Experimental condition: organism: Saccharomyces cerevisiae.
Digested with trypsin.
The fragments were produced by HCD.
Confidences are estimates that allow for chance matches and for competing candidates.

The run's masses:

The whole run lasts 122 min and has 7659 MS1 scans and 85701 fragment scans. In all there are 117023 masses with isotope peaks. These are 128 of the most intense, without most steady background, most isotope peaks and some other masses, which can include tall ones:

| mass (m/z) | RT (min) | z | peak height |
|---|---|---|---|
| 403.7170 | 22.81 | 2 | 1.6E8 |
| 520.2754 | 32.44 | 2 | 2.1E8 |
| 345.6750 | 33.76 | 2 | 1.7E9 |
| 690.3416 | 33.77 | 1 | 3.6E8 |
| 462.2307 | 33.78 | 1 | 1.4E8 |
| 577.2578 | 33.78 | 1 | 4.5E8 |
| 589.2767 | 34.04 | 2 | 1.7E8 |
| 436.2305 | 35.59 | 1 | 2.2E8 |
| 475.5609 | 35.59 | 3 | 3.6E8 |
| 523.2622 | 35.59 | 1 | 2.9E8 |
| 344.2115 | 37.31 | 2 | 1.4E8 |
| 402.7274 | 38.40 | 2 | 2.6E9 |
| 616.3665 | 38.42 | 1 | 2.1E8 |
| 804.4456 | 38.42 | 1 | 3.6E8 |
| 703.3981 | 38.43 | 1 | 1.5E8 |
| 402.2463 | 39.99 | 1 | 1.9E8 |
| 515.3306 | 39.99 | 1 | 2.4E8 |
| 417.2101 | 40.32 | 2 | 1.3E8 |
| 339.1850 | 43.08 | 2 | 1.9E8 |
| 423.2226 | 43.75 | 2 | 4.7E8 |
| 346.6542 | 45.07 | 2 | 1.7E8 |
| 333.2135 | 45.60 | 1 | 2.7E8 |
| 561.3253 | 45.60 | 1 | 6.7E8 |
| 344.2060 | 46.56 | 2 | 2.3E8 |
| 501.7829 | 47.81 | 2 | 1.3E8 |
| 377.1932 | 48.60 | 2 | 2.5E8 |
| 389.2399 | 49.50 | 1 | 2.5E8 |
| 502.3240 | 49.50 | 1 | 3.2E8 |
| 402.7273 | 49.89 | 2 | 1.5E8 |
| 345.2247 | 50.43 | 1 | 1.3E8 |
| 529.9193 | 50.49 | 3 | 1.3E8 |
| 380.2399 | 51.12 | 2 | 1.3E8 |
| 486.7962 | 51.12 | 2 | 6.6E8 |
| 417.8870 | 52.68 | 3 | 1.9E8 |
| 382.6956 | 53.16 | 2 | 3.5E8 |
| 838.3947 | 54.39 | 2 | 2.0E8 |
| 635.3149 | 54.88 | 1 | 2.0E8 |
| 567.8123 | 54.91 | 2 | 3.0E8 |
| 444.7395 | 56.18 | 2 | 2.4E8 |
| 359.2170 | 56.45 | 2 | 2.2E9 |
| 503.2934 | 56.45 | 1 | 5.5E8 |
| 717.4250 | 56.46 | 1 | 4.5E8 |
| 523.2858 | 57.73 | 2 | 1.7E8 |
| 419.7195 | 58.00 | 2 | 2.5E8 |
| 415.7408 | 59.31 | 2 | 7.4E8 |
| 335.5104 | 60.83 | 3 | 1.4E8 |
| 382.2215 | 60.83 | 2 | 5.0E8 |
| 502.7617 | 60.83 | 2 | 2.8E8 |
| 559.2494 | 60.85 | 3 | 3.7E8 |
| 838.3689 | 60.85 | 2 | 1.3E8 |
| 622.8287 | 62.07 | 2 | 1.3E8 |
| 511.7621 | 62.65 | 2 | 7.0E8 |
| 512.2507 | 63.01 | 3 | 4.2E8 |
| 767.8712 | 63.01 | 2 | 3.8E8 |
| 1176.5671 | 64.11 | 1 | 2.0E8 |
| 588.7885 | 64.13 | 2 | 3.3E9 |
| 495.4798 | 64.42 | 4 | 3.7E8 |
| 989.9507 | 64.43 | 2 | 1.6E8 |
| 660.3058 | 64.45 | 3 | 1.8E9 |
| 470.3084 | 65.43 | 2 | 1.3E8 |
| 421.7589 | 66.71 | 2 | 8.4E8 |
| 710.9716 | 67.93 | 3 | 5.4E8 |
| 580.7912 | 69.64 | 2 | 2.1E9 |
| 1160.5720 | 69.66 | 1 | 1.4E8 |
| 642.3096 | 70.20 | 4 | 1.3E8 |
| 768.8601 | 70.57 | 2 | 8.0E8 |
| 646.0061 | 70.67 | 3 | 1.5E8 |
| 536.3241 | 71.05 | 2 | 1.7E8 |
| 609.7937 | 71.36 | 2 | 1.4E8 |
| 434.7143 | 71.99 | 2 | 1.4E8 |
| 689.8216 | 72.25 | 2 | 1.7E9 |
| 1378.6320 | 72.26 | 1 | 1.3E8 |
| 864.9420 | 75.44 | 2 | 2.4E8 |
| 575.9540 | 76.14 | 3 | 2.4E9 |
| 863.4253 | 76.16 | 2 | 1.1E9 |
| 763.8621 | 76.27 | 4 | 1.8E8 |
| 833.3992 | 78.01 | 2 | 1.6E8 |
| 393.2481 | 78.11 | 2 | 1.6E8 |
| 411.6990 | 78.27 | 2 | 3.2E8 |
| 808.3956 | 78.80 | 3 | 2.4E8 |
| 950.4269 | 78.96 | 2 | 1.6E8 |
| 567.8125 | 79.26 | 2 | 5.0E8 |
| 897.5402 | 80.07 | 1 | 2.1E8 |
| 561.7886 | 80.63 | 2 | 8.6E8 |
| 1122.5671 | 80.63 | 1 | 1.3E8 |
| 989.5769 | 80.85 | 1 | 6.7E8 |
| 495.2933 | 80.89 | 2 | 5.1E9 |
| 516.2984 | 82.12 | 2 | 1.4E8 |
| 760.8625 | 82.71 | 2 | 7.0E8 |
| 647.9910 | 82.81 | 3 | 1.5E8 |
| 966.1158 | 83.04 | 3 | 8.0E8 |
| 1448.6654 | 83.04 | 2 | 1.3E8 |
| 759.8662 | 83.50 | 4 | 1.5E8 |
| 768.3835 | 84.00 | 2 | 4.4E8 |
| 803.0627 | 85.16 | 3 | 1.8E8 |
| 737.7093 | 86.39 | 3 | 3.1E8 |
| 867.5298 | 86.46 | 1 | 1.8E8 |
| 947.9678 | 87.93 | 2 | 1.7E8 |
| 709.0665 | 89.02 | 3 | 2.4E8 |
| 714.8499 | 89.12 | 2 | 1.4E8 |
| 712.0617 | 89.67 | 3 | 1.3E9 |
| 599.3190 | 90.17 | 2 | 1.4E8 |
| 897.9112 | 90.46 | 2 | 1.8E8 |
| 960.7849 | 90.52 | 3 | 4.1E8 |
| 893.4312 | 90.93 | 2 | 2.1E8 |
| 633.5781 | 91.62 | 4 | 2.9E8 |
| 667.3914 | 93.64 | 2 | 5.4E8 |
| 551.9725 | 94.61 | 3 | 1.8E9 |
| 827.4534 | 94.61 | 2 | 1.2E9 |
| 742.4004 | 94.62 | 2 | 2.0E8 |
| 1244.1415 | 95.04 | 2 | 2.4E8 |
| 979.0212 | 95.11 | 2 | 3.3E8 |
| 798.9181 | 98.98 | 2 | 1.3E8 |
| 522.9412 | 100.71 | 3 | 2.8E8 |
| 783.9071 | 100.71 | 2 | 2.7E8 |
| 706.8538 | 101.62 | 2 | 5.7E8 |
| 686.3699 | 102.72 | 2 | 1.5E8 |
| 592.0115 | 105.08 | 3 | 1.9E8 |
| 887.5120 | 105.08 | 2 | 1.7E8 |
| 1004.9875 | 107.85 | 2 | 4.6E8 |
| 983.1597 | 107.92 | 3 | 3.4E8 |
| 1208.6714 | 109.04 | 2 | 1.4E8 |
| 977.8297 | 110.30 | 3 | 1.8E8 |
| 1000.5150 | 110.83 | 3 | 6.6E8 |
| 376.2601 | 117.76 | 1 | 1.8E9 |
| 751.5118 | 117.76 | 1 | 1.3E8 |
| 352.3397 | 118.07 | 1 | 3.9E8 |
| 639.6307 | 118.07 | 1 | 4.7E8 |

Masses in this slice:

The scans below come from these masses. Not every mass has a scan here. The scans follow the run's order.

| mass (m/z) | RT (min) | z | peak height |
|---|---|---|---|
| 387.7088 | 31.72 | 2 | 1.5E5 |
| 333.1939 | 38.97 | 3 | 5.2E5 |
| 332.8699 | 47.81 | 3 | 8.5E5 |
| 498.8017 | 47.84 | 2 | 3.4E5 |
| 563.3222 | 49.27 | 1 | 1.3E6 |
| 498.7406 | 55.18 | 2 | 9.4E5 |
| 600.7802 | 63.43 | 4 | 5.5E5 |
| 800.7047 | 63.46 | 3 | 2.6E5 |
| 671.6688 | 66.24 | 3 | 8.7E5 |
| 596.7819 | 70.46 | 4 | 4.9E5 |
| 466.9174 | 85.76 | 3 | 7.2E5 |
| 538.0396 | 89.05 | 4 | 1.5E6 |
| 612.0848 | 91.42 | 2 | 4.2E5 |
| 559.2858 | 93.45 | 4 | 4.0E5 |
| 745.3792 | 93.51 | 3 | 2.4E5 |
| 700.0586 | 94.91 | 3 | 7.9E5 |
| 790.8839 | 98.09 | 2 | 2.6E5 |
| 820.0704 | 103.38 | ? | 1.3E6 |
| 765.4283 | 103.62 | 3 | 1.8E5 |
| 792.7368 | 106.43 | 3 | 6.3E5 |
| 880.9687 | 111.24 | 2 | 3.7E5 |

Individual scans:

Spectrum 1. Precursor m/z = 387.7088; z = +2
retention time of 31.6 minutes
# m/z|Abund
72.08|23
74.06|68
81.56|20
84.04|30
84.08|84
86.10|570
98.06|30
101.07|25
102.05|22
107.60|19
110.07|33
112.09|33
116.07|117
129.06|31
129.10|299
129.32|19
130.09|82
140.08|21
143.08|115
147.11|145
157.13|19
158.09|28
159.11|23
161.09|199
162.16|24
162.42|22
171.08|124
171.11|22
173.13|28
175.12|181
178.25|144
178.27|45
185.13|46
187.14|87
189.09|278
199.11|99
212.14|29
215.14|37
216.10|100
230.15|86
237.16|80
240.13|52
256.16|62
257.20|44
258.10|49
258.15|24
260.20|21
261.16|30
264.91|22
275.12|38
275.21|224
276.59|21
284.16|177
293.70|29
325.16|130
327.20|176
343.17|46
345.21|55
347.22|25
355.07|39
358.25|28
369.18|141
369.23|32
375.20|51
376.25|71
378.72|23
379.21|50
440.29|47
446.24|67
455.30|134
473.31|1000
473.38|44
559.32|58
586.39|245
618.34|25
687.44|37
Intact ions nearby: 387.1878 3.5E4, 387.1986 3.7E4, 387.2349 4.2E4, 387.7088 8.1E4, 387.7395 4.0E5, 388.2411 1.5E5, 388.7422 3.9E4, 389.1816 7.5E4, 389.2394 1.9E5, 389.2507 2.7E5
Sequence: TNLANNK, highly likely
Matched peaks:
147.11  y1+ +K
261.16  y2+ +N
375.20  y3+ +N
446.24  y4+ +A
559.32  y5+ +L
216.10  b2+ +TN
129.10  y1-H2O+
130.09  y1-NH3+
74.06  a1+
84.08  imm(K-NH3)
86.10  imm(L/I)

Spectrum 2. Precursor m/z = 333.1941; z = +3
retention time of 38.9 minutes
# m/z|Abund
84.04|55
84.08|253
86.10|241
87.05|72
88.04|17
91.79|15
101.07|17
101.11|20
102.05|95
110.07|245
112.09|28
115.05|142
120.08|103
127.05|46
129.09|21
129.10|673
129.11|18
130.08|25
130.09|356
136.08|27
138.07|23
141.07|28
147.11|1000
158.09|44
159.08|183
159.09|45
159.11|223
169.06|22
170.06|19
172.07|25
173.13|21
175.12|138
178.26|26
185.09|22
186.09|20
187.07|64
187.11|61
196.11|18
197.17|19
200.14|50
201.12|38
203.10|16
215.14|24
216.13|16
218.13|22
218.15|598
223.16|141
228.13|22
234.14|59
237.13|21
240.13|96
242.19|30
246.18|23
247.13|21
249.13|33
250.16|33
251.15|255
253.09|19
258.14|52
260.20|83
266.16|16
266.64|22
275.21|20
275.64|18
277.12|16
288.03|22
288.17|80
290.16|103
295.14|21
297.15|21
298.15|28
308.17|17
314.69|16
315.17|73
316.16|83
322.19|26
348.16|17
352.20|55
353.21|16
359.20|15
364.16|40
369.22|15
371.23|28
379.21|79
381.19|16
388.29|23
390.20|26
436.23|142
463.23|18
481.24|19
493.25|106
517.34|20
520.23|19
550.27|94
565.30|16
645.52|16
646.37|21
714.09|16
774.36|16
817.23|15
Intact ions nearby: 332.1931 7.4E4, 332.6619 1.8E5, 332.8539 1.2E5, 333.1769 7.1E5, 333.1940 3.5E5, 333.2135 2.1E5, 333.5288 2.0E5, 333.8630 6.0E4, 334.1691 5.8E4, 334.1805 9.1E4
Sequence: HLTEEKLK, almost certain
Matched peaks:
147.11  y1+ +K
260.20  y2+ +L
388.29  y3+ +K
517.34  y4+ +E
646.37  y5+ +E
251.15  b2+ +HL
352.20  b3+ +T
481.24  b4+ +E
129.10  y1-H2O+
130.09  y1-NH3+
242.19  y2-H2O+
250.16  y4-H2O++
314.69  y5-H2O++
463.23  b4-H2O+
223.16  a2+
371.23  EKL internal
84.04  imm(E-H2O)
84.08  imm(K-NH3)
86.10  imm(L/I)
101.11  imm(K)
102.05  imm(E)
110.07  imm(H)

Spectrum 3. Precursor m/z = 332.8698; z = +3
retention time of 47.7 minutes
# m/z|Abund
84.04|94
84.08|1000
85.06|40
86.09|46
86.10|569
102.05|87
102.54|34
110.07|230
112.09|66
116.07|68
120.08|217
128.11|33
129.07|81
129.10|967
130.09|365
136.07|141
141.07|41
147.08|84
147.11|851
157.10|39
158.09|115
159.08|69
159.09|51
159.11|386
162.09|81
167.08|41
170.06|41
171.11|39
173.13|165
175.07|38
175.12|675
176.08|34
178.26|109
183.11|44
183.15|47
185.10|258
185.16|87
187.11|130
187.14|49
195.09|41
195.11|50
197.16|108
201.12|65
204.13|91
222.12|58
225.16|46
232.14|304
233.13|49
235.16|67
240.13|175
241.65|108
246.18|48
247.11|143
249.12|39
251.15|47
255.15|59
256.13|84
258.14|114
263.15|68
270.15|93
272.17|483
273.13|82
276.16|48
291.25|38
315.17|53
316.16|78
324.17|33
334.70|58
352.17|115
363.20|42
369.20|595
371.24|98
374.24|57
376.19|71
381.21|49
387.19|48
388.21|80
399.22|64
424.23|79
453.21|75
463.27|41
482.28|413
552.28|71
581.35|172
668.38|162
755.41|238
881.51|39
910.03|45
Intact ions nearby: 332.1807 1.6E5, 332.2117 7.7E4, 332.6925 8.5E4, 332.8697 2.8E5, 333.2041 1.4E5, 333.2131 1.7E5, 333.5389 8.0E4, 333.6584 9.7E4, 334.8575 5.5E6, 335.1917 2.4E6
Sequence: KLSSVLHGR, almost certain
Matched peaks:
175.12  y1+ +R
232.14  y2+ +G
369.20  y3+ +H
185.10  y3++
482.28  y4+ +L
241.65  y4++
581.35  y5+ +V
668.38  y6+ +S
334.70  y6++
755.41  y7+ +S
158.09  y1-NH3+
352.17  y3-NH3+
225.16  b2-NH3+
399.22  b4-NH3+
84.08  imm(K-NH3)
86.10  imm(L/I)
110.07  imm(H)
112.09  imm(R-NH3)

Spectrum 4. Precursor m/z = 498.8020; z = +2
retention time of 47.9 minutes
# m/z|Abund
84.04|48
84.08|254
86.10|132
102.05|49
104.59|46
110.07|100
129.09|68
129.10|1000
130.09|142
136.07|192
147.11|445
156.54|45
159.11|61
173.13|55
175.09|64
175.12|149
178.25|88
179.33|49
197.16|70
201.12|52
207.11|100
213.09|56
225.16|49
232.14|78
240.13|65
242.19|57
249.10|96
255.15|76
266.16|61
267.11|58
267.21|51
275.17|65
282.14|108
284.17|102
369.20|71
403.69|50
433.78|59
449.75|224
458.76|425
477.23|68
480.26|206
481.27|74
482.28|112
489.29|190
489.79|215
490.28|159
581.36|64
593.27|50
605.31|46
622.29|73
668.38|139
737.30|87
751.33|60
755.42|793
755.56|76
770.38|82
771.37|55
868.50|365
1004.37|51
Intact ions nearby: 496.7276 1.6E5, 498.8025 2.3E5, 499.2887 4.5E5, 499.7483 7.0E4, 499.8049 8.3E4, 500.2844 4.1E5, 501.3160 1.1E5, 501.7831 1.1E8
Same neutral mass as scan 3, at another charge and at about the same time. Shared peaks include that scan's y1+, y2+, y3+, y4+, y5+, y6+ and y7+.
Sequence: KLSSVLHGR, almost certain
Matched peaks:
175.12  y1+ +R
232.14  y2+ +G
369.20  y3+ +H
482.28  y4+ +L
581.36  y5+ +V
668.38  y6+ +S
755.42  y7+ +S
868.50  y8+ +L
242.19  b2+ +KL
225.16  b2-NH3+
489.79  precursor-H2O++
490.28  precursor-NH3++
84.08  imm(K-NH3)
86.10  imm(L/I)
110.07  imm(H)

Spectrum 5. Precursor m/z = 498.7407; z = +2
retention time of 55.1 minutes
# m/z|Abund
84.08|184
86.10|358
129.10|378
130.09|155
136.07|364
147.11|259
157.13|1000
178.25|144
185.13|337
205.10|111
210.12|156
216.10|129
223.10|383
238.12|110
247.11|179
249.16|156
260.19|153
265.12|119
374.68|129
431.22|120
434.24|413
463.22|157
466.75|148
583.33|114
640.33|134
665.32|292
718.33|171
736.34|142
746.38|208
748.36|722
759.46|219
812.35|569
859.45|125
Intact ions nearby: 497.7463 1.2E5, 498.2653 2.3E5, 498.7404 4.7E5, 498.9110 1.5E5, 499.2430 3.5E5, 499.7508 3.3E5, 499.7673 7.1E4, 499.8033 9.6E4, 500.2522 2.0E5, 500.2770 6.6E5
Sequence: ALM[+15.9949]EM[+15.9949]ELK, almost certain
Matched peaks:
147.11  y1+ +K
260.19  y2+ +L
665.32  y5+ +EM[+15.9949]E
812.35  y6+ +M[+15.9949]
463.22  y7++ +L
185.13  b2+ +AL
129.10  y1-H2O+
130.09  y1-NH3+
431.22  y7-CH4SO++
157.13  a2+
84.08  imm(K-NH3)
86.10  imm(L/I)

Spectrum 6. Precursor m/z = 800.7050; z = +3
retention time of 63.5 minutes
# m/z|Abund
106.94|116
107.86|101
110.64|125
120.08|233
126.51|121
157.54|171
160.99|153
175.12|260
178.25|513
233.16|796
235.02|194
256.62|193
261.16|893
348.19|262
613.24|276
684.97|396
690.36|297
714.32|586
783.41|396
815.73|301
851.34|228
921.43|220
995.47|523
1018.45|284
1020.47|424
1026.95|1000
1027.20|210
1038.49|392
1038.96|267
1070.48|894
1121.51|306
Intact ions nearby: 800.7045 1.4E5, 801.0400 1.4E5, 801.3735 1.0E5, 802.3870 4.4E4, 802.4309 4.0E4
Sequence: IFSPDSEKDM[+15.9949]LTNSEEGSNKR, highly likely
Matched peaks:
175.12  y1+ +R
690.36  y6+
1020.47  y9+ +NSE
1121.51  y10+ +T
1026.95  y18++
684.97  y18+++
1070.48  y19++ +S
261.16  b2+ +IF
348.19  b3+ +S
1018.45  y18-NH3++
233.16  a2+
120.08  imm(F)

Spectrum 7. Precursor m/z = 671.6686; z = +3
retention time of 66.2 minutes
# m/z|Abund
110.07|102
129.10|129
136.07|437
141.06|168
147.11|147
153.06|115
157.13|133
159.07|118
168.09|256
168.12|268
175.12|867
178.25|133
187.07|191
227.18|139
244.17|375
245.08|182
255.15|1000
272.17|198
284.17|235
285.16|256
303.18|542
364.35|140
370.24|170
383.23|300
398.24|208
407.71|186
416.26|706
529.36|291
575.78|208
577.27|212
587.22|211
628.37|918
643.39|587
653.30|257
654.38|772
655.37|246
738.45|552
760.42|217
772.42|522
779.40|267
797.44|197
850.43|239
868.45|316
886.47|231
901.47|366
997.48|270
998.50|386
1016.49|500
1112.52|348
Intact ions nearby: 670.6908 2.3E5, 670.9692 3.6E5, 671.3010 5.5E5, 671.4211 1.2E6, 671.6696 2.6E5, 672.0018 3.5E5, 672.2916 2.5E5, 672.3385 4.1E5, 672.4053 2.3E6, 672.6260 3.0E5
Sequence: LIHGTSTSAEDEENIIQR, highly likely
Matched peaks:
175.12  y1+ +R
303.18  y2+ +Q
416.26  y3+ +I
643.39  y5+ +NI
772.42  y6+ +E
901.47  y7+ +E
1016.49  y8+ +D
868.45  b9+
997.48  b10+ +E
1112.52  b11+ +D
998.50  y8-H2O+
779.40  b8-H2O+
850.43  b9-H2O+
110.07  imm(H)

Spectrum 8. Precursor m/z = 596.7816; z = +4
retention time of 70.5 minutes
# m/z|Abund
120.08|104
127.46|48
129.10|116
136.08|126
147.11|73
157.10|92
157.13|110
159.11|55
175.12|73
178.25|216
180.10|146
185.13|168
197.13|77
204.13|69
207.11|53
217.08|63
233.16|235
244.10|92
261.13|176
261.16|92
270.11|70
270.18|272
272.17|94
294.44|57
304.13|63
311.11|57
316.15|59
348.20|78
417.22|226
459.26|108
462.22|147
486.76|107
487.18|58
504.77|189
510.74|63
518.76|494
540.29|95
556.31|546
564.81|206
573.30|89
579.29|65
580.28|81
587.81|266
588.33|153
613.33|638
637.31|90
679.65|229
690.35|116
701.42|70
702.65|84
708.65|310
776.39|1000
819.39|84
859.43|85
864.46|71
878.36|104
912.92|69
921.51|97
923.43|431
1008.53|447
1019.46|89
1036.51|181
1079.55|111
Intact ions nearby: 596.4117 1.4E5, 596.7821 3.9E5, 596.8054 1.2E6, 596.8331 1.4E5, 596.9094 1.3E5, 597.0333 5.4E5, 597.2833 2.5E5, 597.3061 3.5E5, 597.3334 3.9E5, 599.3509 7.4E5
Against scan 6, the neutral mass is about 16.00 Da lighter. The peaks in common include that scan's b2+, b3+, y1+ and y6+. Shifted by that mass, divided by the ion's charge: that scan's y18+++ to 679.65.
Sequence: IFSPDSEKDMLTNSEEGSNKR, highly likely
Matched peaks:
175.12  y1+ +R
690.35  y6+
819.39  y7+ +E
510.74  y9++ +NS
912.92  y16++
679.65  y18+++ +PD
708.65  y19+++ +S
261.16  b2+ +IF
348.20  b3+ +S
1019.46  b9+
233.16  a2+
120.08  imm(F)

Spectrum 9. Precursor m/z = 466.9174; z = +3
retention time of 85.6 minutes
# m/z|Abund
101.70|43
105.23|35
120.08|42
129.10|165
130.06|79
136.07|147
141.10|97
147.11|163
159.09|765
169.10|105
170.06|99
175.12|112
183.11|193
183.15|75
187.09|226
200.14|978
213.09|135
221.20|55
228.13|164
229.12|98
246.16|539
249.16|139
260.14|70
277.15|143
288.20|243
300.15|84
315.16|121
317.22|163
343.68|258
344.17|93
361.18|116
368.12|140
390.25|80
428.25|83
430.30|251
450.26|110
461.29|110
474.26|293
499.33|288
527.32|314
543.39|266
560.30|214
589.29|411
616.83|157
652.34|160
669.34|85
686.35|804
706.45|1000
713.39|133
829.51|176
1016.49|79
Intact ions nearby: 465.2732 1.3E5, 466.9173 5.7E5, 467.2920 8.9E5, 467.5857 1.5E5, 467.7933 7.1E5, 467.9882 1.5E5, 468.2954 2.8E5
Sequence: KADIVWPDLDAR, almost certain
Matched peaks:
175.12  y1+ +R
246.16  y2+ +A
361.18  y3+ +D
474.26  y4+ +L
589.29  y5+ +D
686.35  y6+ +P
343.68  y6++
200.14  b2+ +KA
315.16  b3+ +D
428.25  b4+ +I
527.32  b5+ +V
713.39  b6+ +W
229.12  y4-NH3++
183.11  b2-NH3+
499.33  a5+
213.09  PD internal
159.09  imm(W)

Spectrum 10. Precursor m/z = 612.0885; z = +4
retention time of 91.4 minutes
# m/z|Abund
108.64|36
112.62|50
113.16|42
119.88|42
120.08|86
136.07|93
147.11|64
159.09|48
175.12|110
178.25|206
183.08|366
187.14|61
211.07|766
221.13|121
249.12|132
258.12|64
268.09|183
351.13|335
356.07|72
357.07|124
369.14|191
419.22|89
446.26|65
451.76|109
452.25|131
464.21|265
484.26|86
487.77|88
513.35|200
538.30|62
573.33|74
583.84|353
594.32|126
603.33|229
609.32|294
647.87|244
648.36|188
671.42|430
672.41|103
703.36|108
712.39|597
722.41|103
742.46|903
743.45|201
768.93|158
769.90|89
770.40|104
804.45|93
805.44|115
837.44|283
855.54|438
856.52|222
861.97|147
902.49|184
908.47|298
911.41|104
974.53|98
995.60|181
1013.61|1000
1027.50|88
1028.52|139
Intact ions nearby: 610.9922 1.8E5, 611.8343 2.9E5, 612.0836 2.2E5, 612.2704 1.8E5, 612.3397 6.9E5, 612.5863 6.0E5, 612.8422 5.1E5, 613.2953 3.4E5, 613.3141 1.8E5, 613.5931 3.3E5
Sequence: none found

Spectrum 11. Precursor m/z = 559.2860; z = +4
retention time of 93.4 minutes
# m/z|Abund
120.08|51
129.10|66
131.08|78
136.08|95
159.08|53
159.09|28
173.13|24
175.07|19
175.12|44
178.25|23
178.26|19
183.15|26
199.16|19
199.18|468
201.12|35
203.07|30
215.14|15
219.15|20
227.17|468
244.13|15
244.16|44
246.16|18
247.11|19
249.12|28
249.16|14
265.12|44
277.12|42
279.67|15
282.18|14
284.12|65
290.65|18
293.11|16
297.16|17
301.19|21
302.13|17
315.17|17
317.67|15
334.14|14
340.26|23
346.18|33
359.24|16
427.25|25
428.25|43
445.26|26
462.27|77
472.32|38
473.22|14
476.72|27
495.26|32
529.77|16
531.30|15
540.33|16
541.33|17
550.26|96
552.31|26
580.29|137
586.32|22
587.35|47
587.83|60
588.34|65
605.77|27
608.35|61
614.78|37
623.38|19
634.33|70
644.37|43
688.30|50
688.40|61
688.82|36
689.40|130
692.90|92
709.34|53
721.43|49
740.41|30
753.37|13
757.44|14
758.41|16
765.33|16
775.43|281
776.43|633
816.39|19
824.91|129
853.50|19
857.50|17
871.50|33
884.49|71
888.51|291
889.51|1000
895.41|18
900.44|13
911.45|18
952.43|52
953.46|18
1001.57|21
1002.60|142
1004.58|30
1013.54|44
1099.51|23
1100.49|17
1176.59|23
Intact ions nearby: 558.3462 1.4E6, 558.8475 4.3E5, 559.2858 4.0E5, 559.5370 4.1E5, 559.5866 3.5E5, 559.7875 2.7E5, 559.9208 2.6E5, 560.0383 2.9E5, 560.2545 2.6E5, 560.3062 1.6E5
Sequence: SAADKIPGGNFYEYLINHPK, highly likely
Matched peaks:
244.16  y2+ +PK
495.26  y4+ +NH
608.35  y5+ +I
721.43  y6+ +L
884.49  y7+ +Y
1013.54  y8+ +E
1176.59  y9+ +Y
824.91  y14++
159.08  b2+ +SA
586.32  b6+
911.45  b10+
529.77  b11++ +F
129.10  y1-H2O+
580.29  y9-NH3++
816.39  y14-NH3++
131.08  a2+
120.08  imm(F)
136.08  imm(Y)
Probable co-eluting peptide: DSVFEFGWEPHGNR (3+), giving y1+ 175.12, b2+ 203.07, b3+ 302.13, y3+ 346.18, y6+ 709.34, y7+ 895.41, y8+ 952.43, y9+ 1099.51

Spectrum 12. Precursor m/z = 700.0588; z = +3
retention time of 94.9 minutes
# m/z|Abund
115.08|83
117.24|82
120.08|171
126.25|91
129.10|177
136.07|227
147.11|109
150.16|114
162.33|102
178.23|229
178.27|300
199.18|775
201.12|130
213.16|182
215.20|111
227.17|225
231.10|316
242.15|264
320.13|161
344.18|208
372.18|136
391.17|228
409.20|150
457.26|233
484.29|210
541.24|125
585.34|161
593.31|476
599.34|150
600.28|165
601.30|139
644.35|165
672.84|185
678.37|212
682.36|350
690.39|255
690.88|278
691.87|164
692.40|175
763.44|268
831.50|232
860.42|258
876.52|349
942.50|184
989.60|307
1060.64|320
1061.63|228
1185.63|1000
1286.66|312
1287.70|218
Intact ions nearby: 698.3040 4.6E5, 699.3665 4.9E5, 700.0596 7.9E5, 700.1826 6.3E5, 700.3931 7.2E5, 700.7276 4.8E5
Sequence: LITELQLTPQEAYIHLSK as its M+1 isotope, highly likely
Matched peaks:
147.11  y1+ +K
484.29  y4+ +HLS
1185.63  y10+
593.31  y10++
1286.66  y11+ +T
227.17  b2+ +LI
457.26  b4+ +TE
129.10  y1-H2O+
942.50  y8-H2O+
691.87  y12-NH3++
199.18  a2+
344.18  ITE internal
136.07  imm(Y)

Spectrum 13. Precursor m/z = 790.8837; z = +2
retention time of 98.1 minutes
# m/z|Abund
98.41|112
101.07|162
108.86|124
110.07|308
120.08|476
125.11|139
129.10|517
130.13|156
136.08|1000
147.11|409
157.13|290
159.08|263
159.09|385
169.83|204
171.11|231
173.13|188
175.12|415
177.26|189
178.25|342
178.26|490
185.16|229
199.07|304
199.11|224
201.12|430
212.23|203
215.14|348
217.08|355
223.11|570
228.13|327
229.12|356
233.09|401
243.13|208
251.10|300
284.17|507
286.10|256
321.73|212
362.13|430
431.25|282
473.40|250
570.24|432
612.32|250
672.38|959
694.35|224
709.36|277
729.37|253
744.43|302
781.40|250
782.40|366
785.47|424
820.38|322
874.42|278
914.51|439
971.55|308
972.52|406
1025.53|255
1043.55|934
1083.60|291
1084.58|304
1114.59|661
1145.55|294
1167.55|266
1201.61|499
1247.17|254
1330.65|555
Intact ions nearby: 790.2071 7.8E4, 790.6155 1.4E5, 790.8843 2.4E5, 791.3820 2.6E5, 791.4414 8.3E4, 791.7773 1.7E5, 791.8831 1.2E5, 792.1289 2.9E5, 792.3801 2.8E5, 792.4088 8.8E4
Sequence: YSESAEELGALFHK, almost certain
Matched peaks:
147.11  y1+ +K
284.17  y2+ +H
431.25  y3+ +F
672.38  y6+ +GAL
785.47  y7+ +L
914.51  y8+ +E
1043.55  y9+ +E
1114.59  y10+ +A
1201.61  y11+ +S
1330.65  y12+ +E
709.36  y13++ +S
251.10  b2+ +YS
129.10  y1-H2O+
1025.53  y9-H2O+
233.09  b2-H2O+
362.13  b3-H2O+
223.11  a2+
159.08  SA internal
171.11  LG internal
199.07  SE-H2O internal
215.14  EL-CO internal
217.08  SE internal
243.13  EL internal
110.07  imm(H)
120.08  imm(F)
136.08  imm(Y)

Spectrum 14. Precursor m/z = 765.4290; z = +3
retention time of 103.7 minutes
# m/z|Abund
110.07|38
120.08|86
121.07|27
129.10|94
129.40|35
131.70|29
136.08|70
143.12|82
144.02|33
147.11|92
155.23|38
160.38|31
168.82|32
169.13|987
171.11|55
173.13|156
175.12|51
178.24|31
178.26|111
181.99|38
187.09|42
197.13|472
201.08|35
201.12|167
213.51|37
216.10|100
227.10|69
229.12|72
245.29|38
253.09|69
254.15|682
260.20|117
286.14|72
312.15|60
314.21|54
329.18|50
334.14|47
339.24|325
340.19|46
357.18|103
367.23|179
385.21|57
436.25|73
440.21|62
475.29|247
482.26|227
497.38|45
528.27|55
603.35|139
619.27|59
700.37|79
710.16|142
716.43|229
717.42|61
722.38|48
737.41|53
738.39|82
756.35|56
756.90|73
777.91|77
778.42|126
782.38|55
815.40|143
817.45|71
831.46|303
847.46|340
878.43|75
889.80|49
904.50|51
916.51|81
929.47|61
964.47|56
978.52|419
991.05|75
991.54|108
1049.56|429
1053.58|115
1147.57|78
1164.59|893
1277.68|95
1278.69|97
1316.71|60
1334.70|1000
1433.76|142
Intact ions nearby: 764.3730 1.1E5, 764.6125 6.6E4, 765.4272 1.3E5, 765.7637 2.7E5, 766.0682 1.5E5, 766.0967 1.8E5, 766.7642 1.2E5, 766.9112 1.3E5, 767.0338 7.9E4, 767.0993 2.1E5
Sequence: SLLSSIPESTLLHVGTIQVSGR, about even
Matched peaks:
175.12  y1+ +R
817.45  y8+
916.51  y9+ +V
1053.58  y10+ +H
847.46  y16++
991.05  y19++ +SSI
201.12  b2+ +SL
314.21  b3+ +L
173.13  a2+
110.07  imm(H)

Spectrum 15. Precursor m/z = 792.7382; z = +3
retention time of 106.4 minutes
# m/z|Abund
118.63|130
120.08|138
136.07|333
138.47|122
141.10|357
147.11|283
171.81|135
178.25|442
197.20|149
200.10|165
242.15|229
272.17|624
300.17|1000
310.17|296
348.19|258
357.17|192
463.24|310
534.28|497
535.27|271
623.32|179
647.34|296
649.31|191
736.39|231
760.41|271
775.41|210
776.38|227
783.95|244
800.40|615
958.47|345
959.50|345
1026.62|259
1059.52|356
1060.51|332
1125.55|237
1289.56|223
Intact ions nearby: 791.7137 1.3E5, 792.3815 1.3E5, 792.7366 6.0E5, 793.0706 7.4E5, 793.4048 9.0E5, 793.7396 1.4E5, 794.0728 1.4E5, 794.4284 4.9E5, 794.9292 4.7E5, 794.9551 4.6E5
Sequence: LWYAILQAQTETGTPFM[+15.9949]VYK, highly likely
Matched peaks:
147.11  y1+ +K
310.17  y2+ +Y
800.40  y6+
958.47  y8+ +GT
1059.52  y9+ +T
300.17  b2+ +LW
463.24  b3+ +Y
534.28  b4+ +A
272.17  a2+
200.10  QA internal
348.19  YAI internal
120.08  imm(F)
136.07  imm(Y)

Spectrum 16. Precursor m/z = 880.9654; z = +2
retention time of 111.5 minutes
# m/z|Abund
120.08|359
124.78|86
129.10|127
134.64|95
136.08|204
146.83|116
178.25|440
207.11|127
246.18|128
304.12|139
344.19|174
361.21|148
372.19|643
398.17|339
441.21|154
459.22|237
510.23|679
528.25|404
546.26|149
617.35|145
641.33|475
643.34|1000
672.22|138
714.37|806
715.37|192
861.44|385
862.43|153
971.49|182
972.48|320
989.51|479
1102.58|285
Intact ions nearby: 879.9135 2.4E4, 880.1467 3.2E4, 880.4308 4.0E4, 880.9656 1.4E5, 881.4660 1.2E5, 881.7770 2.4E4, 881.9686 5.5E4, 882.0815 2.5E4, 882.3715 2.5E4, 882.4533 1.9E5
Sequence: [-17.0265]-QLFSSLIQFAPNADVK, almost certain
Matched peaks:
246.18  y2+ +VK
361.21  y3+ +D
643.34  y6+ +PNA
714.37  y7+ +A
861.44  y8+ +F
989.51  y9+ +Q
1102.58  y10+ +I
372.19  b3+ +[-17.0265]-QLF
459.22  b4+ +S
546.26  b5+ +S
129.10  y1-H2O+
971.49  y9-H2O+
972.48  y9-NH3+
207.11  b2-H2O+
441.21  b4-H2O+
528.25  b5-H2O+
641.33  b6-H2O+
344.19  a3+
398.17  PNAD internal
120.08  imm(F)

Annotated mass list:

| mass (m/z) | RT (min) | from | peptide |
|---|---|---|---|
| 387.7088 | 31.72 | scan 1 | TNLANNK |
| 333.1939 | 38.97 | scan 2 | HLTEEKLK |
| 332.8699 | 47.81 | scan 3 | KLSSVLHGR |
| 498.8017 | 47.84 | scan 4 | KLSSVLHGR |
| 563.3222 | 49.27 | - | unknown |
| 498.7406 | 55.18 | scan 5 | ALM[+15.9949]EM[+15.9949]ELK |
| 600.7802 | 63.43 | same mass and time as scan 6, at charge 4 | IFSPDSEKDM[+15.9949]LTNSEEGSNKR |
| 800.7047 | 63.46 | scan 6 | IFSPDSEKDM[+15.9949]LTNSEEGSNKR |
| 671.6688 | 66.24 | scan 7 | LIHGTSTSAEDEENIIQR |
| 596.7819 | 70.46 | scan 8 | IFSPDSEKDMLTNSEEGSNKR |
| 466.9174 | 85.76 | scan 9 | KADIVWPDLDAR |
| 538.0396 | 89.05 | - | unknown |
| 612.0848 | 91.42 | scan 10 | unknown |
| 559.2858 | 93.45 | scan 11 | SAADKIPGGNFYEYLINHPK |
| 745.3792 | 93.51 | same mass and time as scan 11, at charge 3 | SAADKIPGGNFYEYLINHPK |
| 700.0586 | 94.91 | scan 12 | LITELQLTPQEAYIHLSK as its M+1 isotope |
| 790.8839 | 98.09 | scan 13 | YSESAEELGALFHK |
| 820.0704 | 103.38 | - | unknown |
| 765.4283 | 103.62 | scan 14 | SLLSSIPESTLLHVGTIQVSGR (uncertain) |
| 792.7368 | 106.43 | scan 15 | LWYAILQAQTETGTPFM[+15.9949]VYK |
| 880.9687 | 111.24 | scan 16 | [-17.0265]-QLFSSLIQFAPNADVK |